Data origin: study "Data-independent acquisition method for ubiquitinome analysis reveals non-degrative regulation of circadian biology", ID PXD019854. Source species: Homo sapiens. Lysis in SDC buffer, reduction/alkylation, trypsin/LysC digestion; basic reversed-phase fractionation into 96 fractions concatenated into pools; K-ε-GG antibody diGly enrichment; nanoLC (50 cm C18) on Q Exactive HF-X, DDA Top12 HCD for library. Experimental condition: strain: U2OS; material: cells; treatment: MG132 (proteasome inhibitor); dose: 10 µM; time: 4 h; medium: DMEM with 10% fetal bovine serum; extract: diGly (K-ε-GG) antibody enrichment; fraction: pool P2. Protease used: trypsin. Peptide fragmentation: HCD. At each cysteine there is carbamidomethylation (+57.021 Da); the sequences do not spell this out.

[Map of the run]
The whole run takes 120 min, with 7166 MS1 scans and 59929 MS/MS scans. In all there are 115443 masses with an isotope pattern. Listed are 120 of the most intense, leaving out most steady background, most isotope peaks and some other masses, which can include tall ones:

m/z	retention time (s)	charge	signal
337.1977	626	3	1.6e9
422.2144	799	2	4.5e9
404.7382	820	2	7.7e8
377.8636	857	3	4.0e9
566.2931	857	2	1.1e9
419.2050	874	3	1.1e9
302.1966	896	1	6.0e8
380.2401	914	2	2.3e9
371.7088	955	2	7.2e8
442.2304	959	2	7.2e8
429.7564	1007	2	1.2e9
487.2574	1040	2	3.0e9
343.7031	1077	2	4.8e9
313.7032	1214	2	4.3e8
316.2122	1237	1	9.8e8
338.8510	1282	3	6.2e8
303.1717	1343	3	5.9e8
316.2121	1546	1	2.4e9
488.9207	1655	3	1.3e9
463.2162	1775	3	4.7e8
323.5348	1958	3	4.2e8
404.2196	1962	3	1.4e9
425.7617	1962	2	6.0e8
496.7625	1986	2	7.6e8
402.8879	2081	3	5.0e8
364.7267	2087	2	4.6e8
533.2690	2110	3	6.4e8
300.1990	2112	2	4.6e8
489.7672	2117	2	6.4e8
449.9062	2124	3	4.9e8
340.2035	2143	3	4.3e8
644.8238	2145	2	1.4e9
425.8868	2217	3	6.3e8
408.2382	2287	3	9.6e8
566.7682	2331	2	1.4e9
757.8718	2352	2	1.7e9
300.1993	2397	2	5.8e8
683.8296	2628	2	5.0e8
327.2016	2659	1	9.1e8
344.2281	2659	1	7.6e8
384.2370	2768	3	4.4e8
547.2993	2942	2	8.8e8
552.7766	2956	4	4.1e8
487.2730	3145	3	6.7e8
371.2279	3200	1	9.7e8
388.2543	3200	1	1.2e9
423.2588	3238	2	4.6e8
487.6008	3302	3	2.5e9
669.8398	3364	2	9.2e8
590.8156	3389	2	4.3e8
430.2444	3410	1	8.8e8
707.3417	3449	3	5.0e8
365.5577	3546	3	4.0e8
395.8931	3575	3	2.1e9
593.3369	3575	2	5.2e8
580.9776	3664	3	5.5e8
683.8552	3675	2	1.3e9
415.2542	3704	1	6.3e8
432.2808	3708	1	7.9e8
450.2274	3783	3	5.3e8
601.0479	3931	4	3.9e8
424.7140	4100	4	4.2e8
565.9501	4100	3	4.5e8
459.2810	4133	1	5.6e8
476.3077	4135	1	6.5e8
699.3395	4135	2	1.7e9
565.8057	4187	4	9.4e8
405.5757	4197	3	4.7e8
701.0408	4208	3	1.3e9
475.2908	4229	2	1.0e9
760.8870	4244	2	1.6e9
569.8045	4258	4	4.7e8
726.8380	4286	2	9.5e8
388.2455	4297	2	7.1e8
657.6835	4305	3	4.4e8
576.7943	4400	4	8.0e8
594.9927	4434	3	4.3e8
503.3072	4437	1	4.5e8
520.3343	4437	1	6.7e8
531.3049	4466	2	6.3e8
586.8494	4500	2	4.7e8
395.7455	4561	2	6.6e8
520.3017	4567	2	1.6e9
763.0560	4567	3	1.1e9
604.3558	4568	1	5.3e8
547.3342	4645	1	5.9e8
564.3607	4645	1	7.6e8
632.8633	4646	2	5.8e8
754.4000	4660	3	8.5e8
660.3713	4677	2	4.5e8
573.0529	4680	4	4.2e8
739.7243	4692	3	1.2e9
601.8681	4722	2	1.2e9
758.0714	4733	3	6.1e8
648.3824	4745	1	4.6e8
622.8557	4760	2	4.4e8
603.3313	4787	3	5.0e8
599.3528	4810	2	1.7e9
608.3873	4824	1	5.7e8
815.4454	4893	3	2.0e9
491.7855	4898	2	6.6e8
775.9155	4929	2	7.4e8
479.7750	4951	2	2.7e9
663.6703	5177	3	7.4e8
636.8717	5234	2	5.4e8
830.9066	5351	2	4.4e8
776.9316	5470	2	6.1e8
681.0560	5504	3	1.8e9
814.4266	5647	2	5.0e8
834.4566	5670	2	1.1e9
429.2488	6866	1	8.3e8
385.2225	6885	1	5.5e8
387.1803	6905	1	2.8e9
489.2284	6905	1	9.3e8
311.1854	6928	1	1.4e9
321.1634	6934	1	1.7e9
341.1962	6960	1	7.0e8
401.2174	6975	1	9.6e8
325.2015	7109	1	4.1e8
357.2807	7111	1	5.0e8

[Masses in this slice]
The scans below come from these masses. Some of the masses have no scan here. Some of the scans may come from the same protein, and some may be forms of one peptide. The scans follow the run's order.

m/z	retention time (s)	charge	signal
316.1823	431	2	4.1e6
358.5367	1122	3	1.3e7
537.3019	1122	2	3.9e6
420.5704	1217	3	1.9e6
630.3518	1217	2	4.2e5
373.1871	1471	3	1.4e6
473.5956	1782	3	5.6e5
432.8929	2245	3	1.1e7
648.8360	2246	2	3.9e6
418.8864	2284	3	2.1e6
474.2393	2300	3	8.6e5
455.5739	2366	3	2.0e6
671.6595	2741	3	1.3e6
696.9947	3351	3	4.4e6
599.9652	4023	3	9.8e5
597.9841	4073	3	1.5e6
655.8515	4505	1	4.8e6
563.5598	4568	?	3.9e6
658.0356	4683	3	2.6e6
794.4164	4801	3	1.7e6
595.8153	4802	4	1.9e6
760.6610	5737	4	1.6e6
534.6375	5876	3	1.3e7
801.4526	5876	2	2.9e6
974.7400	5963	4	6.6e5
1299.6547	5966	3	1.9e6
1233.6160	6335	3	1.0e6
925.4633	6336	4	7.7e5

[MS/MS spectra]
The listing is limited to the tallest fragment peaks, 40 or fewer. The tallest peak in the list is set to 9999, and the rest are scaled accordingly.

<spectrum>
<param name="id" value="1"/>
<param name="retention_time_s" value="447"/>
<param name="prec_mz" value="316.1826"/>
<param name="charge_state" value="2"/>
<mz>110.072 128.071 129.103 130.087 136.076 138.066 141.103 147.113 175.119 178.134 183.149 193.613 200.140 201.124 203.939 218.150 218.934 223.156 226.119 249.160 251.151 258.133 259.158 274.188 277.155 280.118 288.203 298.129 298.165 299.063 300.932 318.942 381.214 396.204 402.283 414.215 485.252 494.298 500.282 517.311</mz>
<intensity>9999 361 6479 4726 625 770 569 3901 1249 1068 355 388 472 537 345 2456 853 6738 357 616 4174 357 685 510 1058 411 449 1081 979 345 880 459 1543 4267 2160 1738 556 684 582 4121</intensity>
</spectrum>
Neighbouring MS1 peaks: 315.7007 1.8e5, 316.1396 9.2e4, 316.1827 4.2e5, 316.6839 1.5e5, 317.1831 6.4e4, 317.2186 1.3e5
Candidate: none found

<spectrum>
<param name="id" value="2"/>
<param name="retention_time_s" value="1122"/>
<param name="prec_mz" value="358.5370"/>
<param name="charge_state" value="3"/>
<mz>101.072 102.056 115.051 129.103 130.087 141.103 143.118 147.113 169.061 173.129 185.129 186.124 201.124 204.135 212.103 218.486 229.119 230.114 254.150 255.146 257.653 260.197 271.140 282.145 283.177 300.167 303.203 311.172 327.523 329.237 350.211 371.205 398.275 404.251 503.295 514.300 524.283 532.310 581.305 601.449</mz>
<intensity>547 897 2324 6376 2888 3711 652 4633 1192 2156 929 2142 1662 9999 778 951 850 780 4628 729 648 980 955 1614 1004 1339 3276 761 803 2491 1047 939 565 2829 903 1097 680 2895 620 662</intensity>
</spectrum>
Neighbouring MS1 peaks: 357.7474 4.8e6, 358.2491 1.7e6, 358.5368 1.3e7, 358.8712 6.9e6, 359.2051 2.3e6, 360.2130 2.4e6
Candidate: EGIK(+114.04)GATVGK
Estimated probability: 99%
Labelled peaks: 147.11 = y1; 204.14 = y2; 303.20 = y3; 404.25 = y4; 532.31 = y6; 129.10 = y1-18; 130.09 = y1-17; 186.12 = y2-18; 514.30 = y6-18; 257.65 = y6-18^2; 169.06 = b2-18; 282.15 = b3-18; 524.28 = b4-18; 581.31 = b5-18; 102.06 = a1; 173.13 = TV-28 internal; 201.12 = TV internal; 212.10 = GAT-18 internal; 230.11 = GAT internal; 300.17 = K(+114.04)G internal; 371.21 = K(+114.04)GA internal

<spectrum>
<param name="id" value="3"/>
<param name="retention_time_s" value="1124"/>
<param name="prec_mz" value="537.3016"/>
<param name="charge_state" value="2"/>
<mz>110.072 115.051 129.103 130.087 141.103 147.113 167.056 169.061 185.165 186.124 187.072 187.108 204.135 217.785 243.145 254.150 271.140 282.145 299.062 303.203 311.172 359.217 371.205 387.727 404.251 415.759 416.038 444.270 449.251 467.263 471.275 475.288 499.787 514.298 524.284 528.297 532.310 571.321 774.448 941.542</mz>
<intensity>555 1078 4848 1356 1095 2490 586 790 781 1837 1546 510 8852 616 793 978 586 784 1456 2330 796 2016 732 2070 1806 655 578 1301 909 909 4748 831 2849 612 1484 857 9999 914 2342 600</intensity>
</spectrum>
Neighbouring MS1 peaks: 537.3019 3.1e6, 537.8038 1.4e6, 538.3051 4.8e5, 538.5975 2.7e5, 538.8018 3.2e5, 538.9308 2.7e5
The same neutral mass as scan 2, in a different charge state and at about the same time. Shared peaks include that scan's y1, y2, y3, y4 and y6.
Candidate: EGIK(+114.04)GATVGK
Estimated probability: 99%
Labelled peaks: 147.11 = y1; 204.14 = y2; 303.20 = y3; 404.25 = y4; 475.29 = y5; 532.31 = y6; 774.45 = y7; 387.73 = y7^2; 444.27 = y8^2; 187.07 = b2; 129.10 = y1-18; 130.09 = y1-17; 186.12 = y2-18; 187.11 = y2-17; 514.30 = y6-18; 169.06 = b2-18; 282.15 = b3-18; 524.28 = b4-18; 528.30 = precursor-18^2; 371.21 = K(+114.04)GA internal

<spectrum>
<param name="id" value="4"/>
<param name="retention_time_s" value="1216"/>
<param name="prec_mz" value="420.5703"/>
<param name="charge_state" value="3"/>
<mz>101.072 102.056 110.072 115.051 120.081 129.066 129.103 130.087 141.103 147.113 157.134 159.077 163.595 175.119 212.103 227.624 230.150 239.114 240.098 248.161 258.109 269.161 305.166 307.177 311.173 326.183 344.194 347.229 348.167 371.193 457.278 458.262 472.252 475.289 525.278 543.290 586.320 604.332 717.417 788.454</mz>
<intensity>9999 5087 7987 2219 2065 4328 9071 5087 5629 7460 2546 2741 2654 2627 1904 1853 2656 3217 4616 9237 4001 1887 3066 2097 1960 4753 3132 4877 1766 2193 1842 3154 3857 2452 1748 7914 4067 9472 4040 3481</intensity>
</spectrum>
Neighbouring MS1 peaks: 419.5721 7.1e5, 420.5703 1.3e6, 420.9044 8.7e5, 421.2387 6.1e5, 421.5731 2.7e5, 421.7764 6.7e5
Candidate: K(+114.04)TQALEQVTK
Estimated probability: 99%
Labelled peaks: 147.11 = y1; 248.16 = y2; 347.23 = y3; 475.29 = y4; 604.33 = y5; 717.42 = y6; 788.45 = y7; 344.19 = b2; 472.25 = b3; 543.29 = b4; 129.10 = y1-18; 130.09 = y1-17; 230.15 = y2-18; 457.28 = y4-18; 458.26 = y4-17; 586.32 = y5-18; 326.18 = b2-18; 163.60 = b2-18^2; 227.62 = b3-18^2; 525.28 = b4-18; 240.10 = EQ-18 internal; 258.11 = EQ internal; 371.19 = LEQ internal; 101.07 = Imm-Q; 102.06 = Imm-E

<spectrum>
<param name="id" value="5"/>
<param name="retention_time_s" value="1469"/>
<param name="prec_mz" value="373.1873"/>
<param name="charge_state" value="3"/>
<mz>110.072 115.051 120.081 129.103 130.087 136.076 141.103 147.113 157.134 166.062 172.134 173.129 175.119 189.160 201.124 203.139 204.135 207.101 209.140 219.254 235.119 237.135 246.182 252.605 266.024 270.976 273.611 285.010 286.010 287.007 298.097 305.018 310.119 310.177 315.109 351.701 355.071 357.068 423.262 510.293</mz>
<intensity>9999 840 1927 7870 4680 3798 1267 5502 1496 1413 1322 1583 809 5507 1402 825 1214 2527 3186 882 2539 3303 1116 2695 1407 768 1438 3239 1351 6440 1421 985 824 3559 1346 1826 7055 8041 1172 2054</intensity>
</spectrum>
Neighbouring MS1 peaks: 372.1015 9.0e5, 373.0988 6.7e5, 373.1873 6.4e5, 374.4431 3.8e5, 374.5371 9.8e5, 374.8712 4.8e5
Candidate: NPHCVSLYK
Estimated probability: 99%
Labelled peaks: 147.11 = y1; 310.18 = y2; 423.26 = y3; 510.29 = y4; 129.10 = y1-18; 130.09 = y1-17; 110.07 = Imm-H; 136.08 = Imm-Y

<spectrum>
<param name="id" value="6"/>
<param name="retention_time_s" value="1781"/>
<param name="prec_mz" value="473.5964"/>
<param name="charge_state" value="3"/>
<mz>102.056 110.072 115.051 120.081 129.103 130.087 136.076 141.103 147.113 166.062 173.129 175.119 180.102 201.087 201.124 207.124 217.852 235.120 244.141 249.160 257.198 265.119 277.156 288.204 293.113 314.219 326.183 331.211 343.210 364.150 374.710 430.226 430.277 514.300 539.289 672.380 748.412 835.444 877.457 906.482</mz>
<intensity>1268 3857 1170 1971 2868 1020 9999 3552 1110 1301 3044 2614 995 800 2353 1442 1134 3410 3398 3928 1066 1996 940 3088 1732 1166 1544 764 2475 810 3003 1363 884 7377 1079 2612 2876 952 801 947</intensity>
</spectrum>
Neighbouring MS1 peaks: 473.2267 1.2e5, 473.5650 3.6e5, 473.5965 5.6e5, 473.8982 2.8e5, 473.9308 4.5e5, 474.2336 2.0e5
Candidate: K(+114.04)VTVEPHPELR
Estimated probability: 99%
Labelled peaks: 175.12 = y1; 288.20 = y2; 514.30 = y4; 326.18 = y5^2; 748.41 = y6; 374.71 = y6^2; 877.46 = y7; 539.29 = y9^2; 430.23 = y7-18^2; 314.22 = a2; 102.06 = Imm-E; 110.07 = Imm-H

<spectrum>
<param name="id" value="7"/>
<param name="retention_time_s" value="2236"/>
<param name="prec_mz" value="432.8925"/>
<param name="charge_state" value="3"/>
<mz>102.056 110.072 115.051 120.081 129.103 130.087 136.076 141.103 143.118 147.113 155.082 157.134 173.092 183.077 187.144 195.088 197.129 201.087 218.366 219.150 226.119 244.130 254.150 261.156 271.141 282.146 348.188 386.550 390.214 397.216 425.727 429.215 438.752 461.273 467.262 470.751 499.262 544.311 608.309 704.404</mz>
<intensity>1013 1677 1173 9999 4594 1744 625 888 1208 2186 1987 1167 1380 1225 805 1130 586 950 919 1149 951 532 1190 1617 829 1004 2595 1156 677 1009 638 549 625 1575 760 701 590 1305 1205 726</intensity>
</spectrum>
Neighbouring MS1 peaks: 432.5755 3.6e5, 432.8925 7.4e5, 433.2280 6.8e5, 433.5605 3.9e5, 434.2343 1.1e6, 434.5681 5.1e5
Candidate: EAVFK(+114.04)M(+15.99)LSNK
Estimated probability: 99%
Labelled peaks: 147.11 = y1; 261.16 = y2; 348.19 = y3; 461.27 = y4; 608.31 = y5; 425.73 = y6^2; 499.26 = y7^2; 201.09 = b2; 129.10 = y1-18; 130.09 = y1-17; 244.13 = y2-17; 544.31 = y5-64; 467.26 = y7-64^2; 183.08 = b2-18; 282.15 = b3-18; 429.22 = b4-18; 102.06 = a1; 173.09 = a2; 390.21 = FK(+114.04) internal; 120.08 = Imm-F

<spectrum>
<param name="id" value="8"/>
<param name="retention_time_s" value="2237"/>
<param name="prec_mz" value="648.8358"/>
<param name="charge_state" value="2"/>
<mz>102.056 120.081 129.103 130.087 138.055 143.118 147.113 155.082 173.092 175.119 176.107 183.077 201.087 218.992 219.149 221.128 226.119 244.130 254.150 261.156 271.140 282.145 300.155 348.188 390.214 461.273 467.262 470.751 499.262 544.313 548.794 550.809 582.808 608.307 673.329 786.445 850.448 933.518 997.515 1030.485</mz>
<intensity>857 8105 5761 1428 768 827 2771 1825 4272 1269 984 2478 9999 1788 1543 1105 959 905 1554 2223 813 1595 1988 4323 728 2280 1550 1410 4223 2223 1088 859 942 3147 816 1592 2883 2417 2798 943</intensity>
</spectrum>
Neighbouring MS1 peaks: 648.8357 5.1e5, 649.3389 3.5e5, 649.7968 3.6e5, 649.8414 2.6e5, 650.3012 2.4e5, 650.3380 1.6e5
The same neutral mass as scan 7, at another charge and at about the same time. Recurring here: that scan's b2, y1, y2, y3, y4, y5 and y7^2.
Candidate: EAVFK(+114.04)M(+15.99)LSNK
Estimated probability: 99%
Labelled peaks: 147.11 = y1; 261.16 = y2; 348.19 = y3; 461.27 = y4; 608.31 = y5; 850.45 = y6; 997.52 = y7; 499.26 = y7^2; 548.79 = y8^2; 201.09 = b2; 300.16 = b3; 129.10 = y1-18; 130.09 = y1-17; 244.13 = y2-17; 544.31 = y5-64; 786.45 = y6-64; 933.52 = y7-64; 467.26 = y7-64^2; 183.08 = b2-18; 282.15 = b3-18; 102.06 = a1; 173.09 = a2; 390.21 = FK(+114.04) internal; 120.08 = Imm-F

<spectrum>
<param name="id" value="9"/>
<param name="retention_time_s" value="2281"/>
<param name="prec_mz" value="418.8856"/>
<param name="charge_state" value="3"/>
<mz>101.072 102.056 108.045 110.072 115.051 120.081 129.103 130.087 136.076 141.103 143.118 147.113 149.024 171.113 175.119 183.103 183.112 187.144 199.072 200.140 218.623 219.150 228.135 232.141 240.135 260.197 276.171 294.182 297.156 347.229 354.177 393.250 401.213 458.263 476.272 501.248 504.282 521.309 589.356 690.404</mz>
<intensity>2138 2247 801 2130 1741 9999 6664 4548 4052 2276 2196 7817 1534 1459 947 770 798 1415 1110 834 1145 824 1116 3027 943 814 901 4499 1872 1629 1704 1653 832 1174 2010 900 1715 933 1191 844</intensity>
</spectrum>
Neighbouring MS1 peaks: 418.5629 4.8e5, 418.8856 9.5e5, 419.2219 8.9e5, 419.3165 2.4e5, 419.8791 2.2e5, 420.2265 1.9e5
Candidate: QK(+114.04)FSEQVFK
Estimated probability: 75%
Labelled peaks: 147.11 = y1; 294.18 = y2; 393.25 = y3; 521.31 = y4; 129.10 = y1-18; 130.09 = y1-17; 276.17 = y2-18; 504.28 = y4-17; 354.18 = b2-17; 501.25 = b3-17; 101.07 = a1; 200.14 = QV-28 internal; 228.14 = QV internal; 102.06 = Imm-E; 120.08 = Imm-F

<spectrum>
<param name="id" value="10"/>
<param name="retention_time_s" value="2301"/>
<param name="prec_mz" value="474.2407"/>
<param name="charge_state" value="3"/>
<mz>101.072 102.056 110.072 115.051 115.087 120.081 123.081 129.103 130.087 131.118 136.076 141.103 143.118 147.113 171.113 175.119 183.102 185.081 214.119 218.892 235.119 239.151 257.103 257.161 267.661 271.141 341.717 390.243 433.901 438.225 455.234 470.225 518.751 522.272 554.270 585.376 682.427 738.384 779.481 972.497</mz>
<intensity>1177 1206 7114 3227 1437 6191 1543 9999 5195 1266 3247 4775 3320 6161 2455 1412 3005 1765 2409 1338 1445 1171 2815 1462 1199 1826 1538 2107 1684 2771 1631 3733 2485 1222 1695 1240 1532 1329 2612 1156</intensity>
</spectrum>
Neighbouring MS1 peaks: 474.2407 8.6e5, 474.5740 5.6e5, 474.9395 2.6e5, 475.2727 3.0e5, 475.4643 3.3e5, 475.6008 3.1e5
Candidate: AK(+114.04)APHDFM(+15.99)FVK
Estimated probability: 75%
Labelled peaks: 147.11 = y1; 470.23 = y7^2; 518.75 = y8^2; 554.27 = y9^2; 129.10 = y1-18; 130.09 = y1-17; 522.27 = y4-18; 738.38 = y6-64; 438.23 = y7-64^2; 972.50 = y8-64; 110.07 = Imm-H; 120.08 = Imm-F

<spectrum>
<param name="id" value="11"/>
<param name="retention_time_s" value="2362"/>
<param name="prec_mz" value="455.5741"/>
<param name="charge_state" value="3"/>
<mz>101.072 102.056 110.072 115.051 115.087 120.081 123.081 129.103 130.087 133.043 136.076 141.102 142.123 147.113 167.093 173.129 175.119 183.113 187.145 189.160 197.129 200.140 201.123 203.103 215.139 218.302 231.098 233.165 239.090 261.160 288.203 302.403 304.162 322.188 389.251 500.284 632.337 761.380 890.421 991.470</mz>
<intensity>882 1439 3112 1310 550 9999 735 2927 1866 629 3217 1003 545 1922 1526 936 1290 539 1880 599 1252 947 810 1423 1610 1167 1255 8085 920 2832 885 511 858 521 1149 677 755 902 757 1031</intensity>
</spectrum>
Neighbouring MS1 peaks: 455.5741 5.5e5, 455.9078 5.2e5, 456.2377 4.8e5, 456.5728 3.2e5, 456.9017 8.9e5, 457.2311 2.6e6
Candidate: LFLTEEDQK(+114.04)K
Estimated probability: 99%
Labelled peaks: 147.11 = y1; 389.25 = y2; 632.34 = y4; 761.38 = y5; 890.42 = y6; 991.47 = y7; 261.16 = b2; 129.10 = y1-18; 130.09 = y1-17; 500.28 = y3-17; 233.17 = a2; 187.15 = LT-28 internal; 197.13 = LT-18 internal; 203.10 = TE-28 internal; 215.14 = LT internal; 231.10 = TE internal; 101.07 = Imm-Q; 102.06 = Imm-E; 120.08 = Imm-F

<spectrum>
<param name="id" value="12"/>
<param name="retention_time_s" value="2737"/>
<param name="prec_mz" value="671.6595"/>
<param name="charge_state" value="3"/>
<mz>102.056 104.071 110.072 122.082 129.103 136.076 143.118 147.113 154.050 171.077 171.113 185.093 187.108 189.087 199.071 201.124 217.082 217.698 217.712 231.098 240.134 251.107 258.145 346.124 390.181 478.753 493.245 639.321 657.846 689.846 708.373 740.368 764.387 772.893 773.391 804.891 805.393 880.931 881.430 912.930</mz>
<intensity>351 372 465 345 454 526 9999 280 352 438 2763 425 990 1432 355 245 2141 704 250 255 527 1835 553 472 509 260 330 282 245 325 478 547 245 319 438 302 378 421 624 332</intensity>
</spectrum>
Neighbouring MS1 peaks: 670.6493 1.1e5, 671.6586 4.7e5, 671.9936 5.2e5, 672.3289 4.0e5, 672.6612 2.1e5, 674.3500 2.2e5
Candidate: unknown

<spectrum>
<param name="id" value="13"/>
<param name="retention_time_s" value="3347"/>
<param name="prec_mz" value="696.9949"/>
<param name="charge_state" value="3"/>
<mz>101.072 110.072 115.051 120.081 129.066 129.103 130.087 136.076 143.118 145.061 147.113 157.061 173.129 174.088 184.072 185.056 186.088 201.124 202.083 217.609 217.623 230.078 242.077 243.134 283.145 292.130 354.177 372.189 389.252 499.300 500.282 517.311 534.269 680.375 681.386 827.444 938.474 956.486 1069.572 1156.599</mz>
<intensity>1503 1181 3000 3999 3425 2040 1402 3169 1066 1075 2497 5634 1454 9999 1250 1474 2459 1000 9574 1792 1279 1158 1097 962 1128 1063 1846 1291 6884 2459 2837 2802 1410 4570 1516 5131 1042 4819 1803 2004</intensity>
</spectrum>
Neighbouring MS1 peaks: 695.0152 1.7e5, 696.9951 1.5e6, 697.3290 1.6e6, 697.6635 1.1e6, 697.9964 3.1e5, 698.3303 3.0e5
Candidate: NSGGDGLGQM(+15.99)SLEFYQK(+114.04)K
Estimated probability: 99%
Labelled peaks: 147.11 = y1; 389.25 = y2; 517.31 = y3; 680.38 = y4; 827.44 = y5; 956.49 = y6; 1069.57 = y7; 1156.60 = y8; 202.08 = b2; 129.10 = y1-18; 130.09 = y1-17; 499.30 = y3-18; 500.28 = y3-17; 938.47 = y6-18; 184.07 = b2-18; 185.06 = b2-17; 242.08 = b3-17; 174.09 = a2; 115.05 = GG internal; 145.06 = SG internal; 173.13 = SL-28 internal; 186.09 = GQ internal; 201.12 = SL internal; 230.08 = GGD internal; 243.13 = LE internal; 292.13 = YQ internal; 534.27 = YQK(+114.04) internal; 101.07 = Imm-Q; 120.08 = Imm-F; 136.08 = Imm-Y

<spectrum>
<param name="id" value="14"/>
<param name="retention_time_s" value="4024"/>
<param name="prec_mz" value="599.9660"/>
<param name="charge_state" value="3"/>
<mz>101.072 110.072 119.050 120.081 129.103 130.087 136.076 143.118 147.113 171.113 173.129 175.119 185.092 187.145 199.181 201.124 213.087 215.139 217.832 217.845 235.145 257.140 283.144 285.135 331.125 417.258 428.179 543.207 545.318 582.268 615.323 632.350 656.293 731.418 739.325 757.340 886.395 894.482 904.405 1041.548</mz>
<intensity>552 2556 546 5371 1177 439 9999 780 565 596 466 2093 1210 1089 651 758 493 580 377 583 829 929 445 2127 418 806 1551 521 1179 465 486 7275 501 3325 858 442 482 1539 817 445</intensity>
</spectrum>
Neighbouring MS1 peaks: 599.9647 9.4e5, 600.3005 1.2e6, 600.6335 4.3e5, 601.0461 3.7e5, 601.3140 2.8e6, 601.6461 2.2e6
Candidate: DPTNDLTFYVSQK(+114.04)R
Estimated probability: 99%
Labelled peaks: 175.12 = y1; 417.26 = y2; 545.32 = y3; 632.35 = y4; 731.42 = y5; 894.48 = y6; 1041.55 = y7; 213.09 = b2; 428.18 = b4; 543.21 = b5; 656.29 = b6; 757.34 = b7; 904.41 = b8; 615.32 = y4-17; 739.33 = b7-18; 886.40 = b8-18; 185.09 = a2; 187.15 = LT-28 internal; 215.14 = LT internal; 331.13 = TND internal; 101.07 = Imm-Q; 120.08 = Imm-F; 136.08 = Imm-Y

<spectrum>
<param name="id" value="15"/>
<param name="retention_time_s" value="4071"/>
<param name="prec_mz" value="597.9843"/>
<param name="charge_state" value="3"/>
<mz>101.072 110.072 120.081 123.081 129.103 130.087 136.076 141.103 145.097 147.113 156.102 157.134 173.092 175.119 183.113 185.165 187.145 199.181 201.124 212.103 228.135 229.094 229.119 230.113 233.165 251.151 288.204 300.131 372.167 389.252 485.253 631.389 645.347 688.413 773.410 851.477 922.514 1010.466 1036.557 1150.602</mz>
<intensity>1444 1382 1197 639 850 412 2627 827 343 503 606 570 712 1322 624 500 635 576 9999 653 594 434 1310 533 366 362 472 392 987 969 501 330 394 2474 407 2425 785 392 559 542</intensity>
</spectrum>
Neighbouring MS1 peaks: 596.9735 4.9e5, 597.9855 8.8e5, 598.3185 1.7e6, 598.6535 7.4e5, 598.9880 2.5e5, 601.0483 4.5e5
Candidate: DIQTALNNAYGK(+114.04)TLR
Estimated probability: 99%
Labelled peaks: 175.12 = y1; 288.20 = y2; 389.25 = y3; 631.39 = y4; 688.41 = y5; 851.48 = y6; 922.51 = y7; 1036.56 = y8; 1150.60 = y9; 229.12 = b2; 773.41 = y13-18^2; 201.12 = a2; 145.10 = TA-28 internal; 173.09 = TA internal; 212.10 = QT-18 internal; 228.14 = LN internal; 229.09 = NN internal; 230.11 = QT internal; 300.13 = NNA internal; 101.07 = Imm-Q; 136.08 = Imm-Y

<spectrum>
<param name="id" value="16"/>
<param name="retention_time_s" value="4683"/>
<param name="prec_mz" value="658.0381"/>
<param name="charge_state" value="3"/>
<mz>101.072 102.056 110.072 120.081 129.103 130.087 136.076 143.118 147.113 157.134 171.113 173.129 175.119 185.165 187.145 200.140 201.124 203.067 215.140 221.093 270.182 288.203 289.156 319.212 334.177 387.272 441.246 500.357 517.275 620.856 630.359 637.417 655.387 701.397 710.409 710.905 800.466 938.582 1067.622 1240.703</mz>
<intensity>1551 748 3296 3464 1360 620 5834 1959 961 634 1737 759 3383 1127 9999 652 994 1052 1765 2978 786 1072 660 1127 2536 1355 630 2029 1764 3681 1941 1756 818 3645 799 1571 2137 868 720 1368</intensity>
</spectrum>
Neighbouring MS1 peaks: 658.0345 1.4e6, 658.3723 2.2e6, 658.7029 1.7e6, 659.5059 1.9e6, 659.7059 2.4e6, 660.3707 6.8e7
Candidate: YGLVGLEPTK(+114.04)VALNVER
Estimated probability: 90%
Labelled peaks: 175.12 = y1; 517.28 = y4; 630.36 = y5; 701.40 = y6; 800.47 = y7; 1240.70 = y10; 620.86 = y10^2; 221.09 = b2; 334.18 = b3; 270.18 = GLV internal; 441.25 = PTK(+114.04) internal; 102.06 = Imm-E; 136.08 = Imm-Y

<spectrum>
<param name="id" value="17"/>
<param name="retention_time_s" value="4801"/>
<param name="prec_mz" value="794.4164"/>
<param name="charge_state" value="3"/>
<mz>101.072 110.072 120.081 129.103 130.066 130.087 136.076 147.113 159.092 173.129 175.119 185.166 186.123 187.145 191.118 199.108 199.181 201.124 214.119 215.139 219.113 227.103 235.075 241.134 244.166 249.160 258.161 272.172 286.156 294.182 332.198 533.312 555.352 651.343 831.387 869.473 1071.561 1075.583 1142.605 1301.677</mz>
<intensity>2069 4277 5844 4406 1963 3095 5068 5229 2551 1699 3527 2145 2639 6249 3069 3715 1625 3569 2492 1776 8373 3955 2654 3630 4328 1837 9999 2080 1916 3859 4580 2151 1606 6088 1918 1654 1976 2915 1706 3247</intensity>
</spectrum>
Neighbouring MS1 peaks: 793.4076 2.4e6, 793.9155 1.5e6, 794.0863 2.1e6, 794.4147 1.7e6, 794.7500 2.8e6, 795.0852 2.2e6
Candidate: M(+15.99)SLSDWHLAVK(+114.04)LADQPLTPK selected as M+1
Estimated probability: 70%
Labelled peaks: 147.11 = y1; 244.17 = y2; 555.35 = y5; 869.47 = y8; 235.08 = b2; 129.10 = y1-18; 130.09 = y1-17; 101.07 = Imm-Q; 110.07 = Imm-H; 159.09 = Imm-W

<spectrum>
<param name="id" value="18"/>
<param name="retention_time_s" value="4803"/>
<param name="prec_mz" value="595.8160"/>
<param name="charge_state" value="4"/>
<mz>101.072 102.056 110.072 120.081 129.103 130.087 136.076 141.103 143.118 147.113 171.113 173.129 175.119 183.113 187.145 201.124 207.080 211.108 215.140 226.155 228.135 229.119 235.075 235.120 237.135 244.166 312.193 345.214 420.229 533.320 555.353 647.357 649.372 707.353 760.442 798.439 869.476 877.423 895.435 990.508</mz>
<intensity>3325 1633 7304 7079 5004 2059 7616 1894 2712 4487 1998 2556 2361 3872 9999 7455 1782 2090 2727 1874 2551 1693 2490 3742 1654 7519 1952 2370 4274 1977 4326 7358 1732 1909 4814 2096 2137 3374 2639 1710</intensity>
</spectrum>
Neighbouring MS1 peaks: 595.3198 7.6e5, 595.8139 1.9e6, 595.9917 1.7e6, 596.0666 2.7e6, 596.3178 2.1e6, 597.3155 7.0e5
Candidate: M(+15.99)SLSDWHLAVK(+114.04)LADQPLTPK
Estimated probability: 90%
Labelled peaks: 147.11 = y1; 244.17 = y2; 345.21 = y3; 555.35 = y5; 798.44 = y7; 869.48 = y8; 235.08 = b2; 129.10 = y1-18; 130.09 = y1-17; 226.16 = y2-18; 207.08 = a2; 312.19 = PLT internal; 101.07 = Imm-Q; 110.07 = Imm-H

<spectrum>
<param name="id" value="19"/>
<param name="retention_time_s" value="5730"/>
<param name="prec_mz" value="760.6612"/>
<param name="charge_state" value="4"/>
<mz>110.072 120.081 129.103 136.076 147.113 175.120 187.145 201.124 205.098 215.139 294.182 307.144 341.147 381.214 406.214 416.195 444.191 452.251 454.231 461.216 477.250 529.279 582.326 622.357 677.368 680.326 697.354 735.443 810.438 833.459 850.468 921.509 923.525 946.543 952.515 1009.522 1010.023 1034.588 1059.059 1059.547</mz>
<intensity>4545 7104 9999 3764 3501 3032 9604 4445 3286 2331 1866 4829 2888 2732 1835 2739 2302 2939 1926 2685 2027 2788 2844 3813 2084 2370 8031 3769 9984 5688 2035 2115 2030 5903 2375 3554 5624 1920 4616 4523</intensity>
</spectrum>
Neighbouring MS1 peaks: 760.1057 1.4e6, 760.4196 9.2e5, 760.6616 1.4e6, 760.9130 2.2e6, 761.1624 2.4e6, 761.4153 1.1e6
Candidate: DLKPENILVDNDFHIK(+114.04)IADLGLASFK
Estimated probability: 99%
Labelled peaks: 147.11 = y1; 294.18 = y2; 381.21 = y3; 452.25 = y4; 622.36 = y6; 735.44 = y7; 850.47 = y8; 921.51 = y9; 1034.59 = y10; 1009.52 = y17^2; 1059.06 = y18^2; 697.35 = b6; 810.44 = b7; 923.53 = b8; 129.10 = y1-18; 680.33 = b6-17; 201.12 = a2; 341.15 = PEN internal; 454.23 = PENI internal; 110.07 = Imm-H; 120.08 = Imm-F; 1010.02 = y17^2+i
Probably mixed in: FGANAILGVSLAVCK (2+, m/z 760.42): 205.10 = b2; 307.14 = y2; 406.21 = y3; 461.22 = b5; 477.25 = y4; 677.37 = y6; 833.46 = y8; 946.54 = y9

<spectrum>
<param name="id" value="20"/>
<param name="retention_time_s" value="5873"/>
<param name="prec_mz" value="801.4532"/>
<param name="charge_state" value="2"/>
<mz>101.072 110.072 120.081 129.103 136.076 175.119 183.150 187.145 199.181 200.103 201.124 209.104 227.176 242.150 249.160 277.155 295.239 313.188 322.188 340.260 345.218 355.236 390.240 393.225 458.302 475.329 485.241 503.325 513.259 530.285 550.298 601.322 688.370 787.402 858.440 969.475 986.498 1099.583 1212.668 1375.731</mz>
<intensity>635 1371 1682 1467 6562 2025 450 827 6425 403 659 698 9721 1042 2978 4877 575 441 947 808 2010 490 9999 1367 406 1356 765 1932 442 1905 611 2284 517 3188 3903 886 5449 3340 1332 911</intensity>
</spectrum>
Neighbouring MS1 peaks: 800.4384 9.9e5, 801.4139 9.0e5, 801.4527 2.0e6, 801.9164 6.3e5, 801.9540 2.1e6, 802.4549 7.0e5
Candidate: ILYLIQAWAHAFR
Estimated probability: 99%
Labelled peaks: 175.12 = y1; 322.19 = y2; 393.23 = y3; 530.29 = y4; 601.32 = y5; 787.40 = y6; 858.44 = y7; 986.50 = y8; 1099.58 = y9; 550.30 = y9^2; 1212.67 = y10; 1375.73 = y11; 688.37 = y11^2; 227.18 = b2; 390.24 = b3; 503.33 = b4; 513.26 = y4-17; 969.48 = y8-17; 485.24 = y8-17^2; 199.18 = a2; 475.33 = a4; 200.10 = QA internal; 209.10 = AH internal; 242.15 = IQ internal; 249.16 = LY-28 internal; 277.16 = LY internal; 313.19 = IQA internal; 355.24 = LIQ internal; 101.07 = Imm-Q; 110.07 = Imm-H; 120.08 = Imm-F; 136.08 = Imm-Y

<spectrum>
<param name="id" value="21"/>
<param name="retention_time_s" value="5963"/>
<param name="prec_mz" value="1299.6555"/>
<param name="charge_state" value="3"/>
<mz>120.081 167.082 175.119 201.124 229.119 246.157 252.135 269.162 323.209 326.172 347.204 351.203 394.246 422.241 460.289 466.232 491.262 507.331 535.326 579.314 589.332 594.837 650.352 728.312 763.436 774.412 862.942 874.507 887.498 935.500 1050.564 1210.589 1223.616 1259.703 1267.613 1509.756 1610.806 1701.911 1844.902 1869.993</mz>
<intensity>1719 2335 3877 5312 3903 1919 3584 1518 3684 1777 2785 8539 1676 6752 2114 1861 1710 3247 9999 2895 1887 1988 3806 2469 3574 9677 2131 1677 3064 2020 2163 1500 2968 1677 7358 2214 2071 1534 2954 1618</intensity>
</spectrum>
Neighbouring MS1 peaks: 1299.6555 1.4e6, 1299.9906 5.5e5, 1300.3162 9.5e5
Candidate: DLPPGVALPLESNLAFM(+15.99)NGVSFTK(+114.04)GCYIGQELTAR selected as M+1
Estimated probability: 90%
Other candidates: DLPPGVALPLESNLAFM(+15.99)N(+0.98)GVSFTK(+114.04)GCYIGQELTAR (prob. 5%)
Deamidation and a 13C precursor both add about 1 Da.
Labelled peaks under the best match: 175.12 = y1; 246.16 = y2; 347.20 = y3; 460.29 = y4; 589.33 = y5; 774.41 = y7; 887.50 = y8; 1050.56 = y9; 1210.59 = y10; 1267.61 = y11; 1509.76 = y12; 1610.81 = y13; 1844.90 = y15; 229.12 = b2; 326.17 = b3; 579.31 = b6; 650.35 = b7; 763.44 = b8; 201.12 = a2; 252.14 = PPG internal; 351.20 = PPGV internal; 422.24 = PPGVA internal; 491.26 = FTK(+114.04) internal; 535.33 = PPGVAL internal; 120.08 = Imm-F

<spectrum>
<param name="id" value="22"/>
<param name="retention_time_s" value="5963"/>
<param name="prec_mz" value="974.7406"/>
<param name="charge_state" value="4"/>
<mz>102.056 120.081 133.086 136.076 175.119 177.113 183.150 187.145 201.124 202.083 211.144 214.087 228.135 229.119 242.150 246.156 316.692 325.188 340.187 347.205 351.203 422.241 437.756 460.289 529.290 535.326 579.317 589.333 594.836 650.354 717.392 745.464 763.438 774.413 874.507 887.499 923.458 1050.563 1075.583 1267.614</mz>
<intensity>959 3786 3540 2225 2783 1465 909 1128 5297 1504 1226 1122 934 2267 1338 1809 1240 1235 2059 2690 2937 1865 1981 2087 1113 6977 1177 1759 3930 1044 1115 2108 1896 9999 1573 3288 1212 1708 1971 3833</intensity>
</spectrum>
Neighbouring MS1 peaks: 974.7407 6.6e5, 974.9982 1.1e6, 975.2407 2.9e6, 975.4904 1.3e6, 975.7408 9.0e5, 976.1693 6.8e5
Candidate: DLPPGVALPLESNLAFM(+15.99)NGVSFTK(+114.04)GCYIGQELTAR
Estimated probability: 90%
Labelled peaks: 175.12 = y1; 246.16 = y2; 347.21 = y3; 460.29 = y4; 589.33 = y5; 717.39 = y6; 774.41 = y7; 887.50 = y8; 1050.56 = y9; 1267.61 = y11; 229.12 = b2; 579.32 = b6; 650.35 = b7; 763.44 = b8; 201.12 = a2; 183.15 = LP-28 internal; 202.08 = SN internal; 211.14 = LP internal; 228.14 = NL internal; 325.19 = PGVA internal; 340.19 = PLE internal; 351.20 = PPGV internal; 422.24 = PPGVA internal; 535.33 = PPGVAL internal; 102.06 = Imm-E; 120.08 = Imm-F; 136.08 = Imm-Y

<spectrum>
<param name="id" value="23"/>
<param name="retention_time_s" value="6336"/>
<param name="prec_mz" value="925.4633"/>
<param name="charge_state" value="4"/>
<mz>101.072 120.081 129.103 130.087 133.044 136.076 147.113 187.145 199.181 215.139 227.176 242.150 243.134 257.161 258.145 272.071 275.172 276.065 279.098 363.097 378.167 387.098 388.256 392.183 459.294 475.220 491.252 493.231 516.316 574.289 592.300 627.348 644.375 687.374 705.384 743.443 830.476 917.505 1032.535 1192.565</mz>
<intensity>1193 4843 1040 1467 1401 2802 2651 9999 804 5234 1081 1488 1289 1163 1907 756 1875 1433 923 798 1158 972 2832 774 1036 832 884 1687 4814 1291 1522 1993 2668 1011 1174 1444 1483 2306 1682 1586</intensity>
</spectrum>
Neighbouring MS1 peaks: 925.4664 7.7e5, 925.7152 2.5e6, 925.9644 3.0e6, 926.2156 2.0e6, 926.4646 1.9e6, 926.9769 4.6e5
Candidate: TLYDVILYGLQEHSEVSGFLLECDSSVQGALQK
Estimated probability: 90%
Labelled peaks: 147.11 = y1; 275.17 = y2; 388.26 = y3; 459.29 = y4; 516.32 = y5; 644.38 = y6; 743.44 = y7; 830.48 = y8; 917.51 = y9; 1032.54 = y10; 1192.57 = y11; 215.14 = b2; 493.23 = b4; 592.30 = b5; 705.38 = b6; 129.10 = y1-18; 130.09 = y1-17; 257.16 = y2-18; 258.15 = y2-17; 627.35 = y6-17; 475.22 = b4-18; 574.29 = b5-18; 687.37 = b6-18; 187.15 = a2; 199.18 = IL-28 internal; 227.18 = IL internal; 242.15 = LQ internal; 243.13 = LE internal; 276.07 = CD internal; 279.10 = YD internal; 363.10 = CDS internal; 378.17 = YDV internal; 392.18 = LYD internal; 491.25 = LYDV internal; 101.07 = Imm-Q; 120.08 = Imm-F; 133.04 = Imm-C(cam); 136.08 = Imm-Y

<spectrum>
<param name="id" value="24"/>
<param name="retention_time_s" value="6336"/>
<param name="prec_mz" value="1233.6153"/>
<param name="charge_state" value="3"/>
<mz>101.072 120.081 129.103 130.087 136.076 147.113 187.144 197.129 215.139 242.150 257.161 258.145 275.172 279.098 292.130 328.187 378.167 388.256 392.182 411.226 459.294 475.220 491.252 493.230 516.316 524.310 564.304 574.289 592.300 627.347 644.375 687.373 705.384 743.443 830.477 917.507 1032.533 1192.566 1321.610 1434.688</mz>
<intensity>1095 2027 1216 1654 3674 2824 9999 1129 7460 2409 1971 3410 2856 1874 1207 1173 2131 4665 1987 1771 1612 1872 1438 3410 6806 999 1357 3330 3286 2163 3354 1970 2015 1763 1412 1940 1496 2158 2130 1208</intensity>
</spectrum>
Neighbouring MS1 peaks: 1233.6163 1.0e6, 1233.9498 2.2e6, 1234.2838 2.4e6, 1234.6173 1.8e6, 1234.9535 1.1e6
Same neutral mass as scan 23, at another charge and at about the same time. Recurring here: scan 23's y4, y5, y6, y7, y8, y9, y10 and y11.
Candidate: TLYDVILYGLQEHSEVSGFLLECDSSVQGALQK
Estimated probability: 99%
Labelled peaks: 147.11 = y1; 275.17 = y2; 388.26 = y3; 459.29 = y4; 516.32 = y5; 644.38 = y6; 743.44 = y7; 830.48 = y8; 917.51 = y9; 1032.53 = y10; 1192.57 = y11; 1321.61 = y12; 1434.69 = y13; 215.14 = b2; 493.23 = b4; 592.30 = b5; 705.38 = b6; 129.10 = y1-18; 130.09 = y1-17; 257.16 = y2-18; 258.15 = y2-17; 627.35 = y6-17; 197.13 = b2-18; 475.22 = b4-18; 574.29 = b5-18; 687.37 = b6-18; 187.14 = a2; 564.30 = a5; 242.15 = LQ internal; 279.10 = YD internal; 292.13 = SGF internal; 328.19 = DVI internal; 378.17 = YDV internal; 392.18 = LYD internal; 491.25 = LYDV internal; 101.07 = Imm-Q; 120.08 = Imm-F; 136.08 = Imm-Y

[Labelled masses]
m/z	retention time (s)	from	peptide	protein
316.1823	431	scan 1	not assigned	-
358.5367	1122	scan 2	EGIK(+114.04)GATVGK	RIPK1
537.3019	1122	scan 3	EGIK(+114.04)GATVGK	RIPK1
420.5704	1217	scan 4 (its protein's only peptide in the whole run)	K(+114.04)TQALEQVTK	ITPKC (rests on one peptide)
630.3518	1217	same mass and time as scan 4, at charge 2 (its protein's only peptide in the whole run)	K(+114.04)TQALEQVTK	ITPKC (rests on one peptide)
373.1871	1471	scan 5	NPHCVSLYK	DPP8
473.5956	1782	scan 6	K(+114.04)VTVEPHPELR	IBA57
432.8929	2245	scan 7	EAVFK(+114.04)M(+15.99)LSNK	UBL7
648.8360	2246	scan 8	EAVFK(+114.04)M(+15.99)LSNK	UBL7
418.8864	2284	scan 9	QK(+114.04)FSEQVFK (uncertain)	FLOT1, if the peptide is right
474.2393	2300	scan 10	AK(+114.04)APHDFM(+15.99)FVK (uncertain)	DPP8, if the peptide is right
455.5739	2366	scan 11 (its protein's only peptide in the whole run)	LFLTEEDQK(+114.04)K	TRPM7 (rests on one peptide)
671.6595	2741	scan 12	not assigned	-
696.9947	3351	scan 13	NSGGDGLGQM(+15.99)SLEFYQK(+114.04)K	ATG101
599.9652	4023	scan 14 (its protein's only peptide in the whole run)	DPTNDLTFYVSQK(+114.04)R	ATAD5 (rests on one peptide)
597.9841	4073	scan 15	DIQTALNNAYGK(+114.04)TLR	PLEKHA8 (or a close relative)
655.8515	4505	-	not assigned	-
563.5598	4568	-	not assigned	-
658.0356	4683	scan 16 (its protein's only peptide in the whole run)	YGLVGLEPTK(+114.04)VALNVER	SPRYD4 (rests on one peptide)
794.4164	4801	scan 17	M(+15.99)SLSDWHLAVK(+114.04)LADQPLTPK selected as M+1 (uncertain)	UBL7, if the peptide is right
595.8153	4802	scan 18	M(+15.99)SLSDWHLAVK(+114.04)LADQPLTPK	UBL7
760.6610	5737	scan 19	DLKPENILVDNDFHIK(+114.04)IADLGLASFK	RIPK1
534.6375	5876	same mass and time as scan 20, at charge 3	ILYLIQAWAHAFR	HGS
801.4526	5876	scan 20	ILYLIQAWAHAFR	HGS
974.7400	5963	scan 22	DLPPGVALPLESNLAFM(+15.99)NGVSFTK(+114.04)GCYIGQELTAR	IBA57
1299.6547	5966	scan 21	DLPPGVALPLESNLAFM(+15.99)NGVSFTK(+114.04)GCYIGQELTAR selected as M+1	IBA57
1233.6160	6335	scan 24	TLYDVILYGLQEHSEVSGFLLECDSSVQGALQK	IBA57
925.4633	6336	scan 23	TLYDVILYGLQEHSEVSGFLLECDSSVQGALQK	IBA57

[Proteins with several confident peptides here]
- Scans 2, 3 and 19: 2 peptides of Receptor-interacting serine/threonine-protein kinase 1 (RIPK1, Q13546). These scans cover residues 138-163 and 639-648 of its 671 residues.
- Scans 6, 21, 22, 23 and 24: 3 peptides of Iron-sulfur cluster assembly factor IBA57, mitochondrial (IBA57, Q5T440). These scans cover residues 106-138, 148-158 and 234-268 of its 356 residues.
- Scans 7, 8 and 18: 2 peptides of Ubiquitin-like protein 7 (UBL7, Q96S82). These scans cover residues 1-20 and 128-137 of its 380 residues. Scan 17 may belong here too.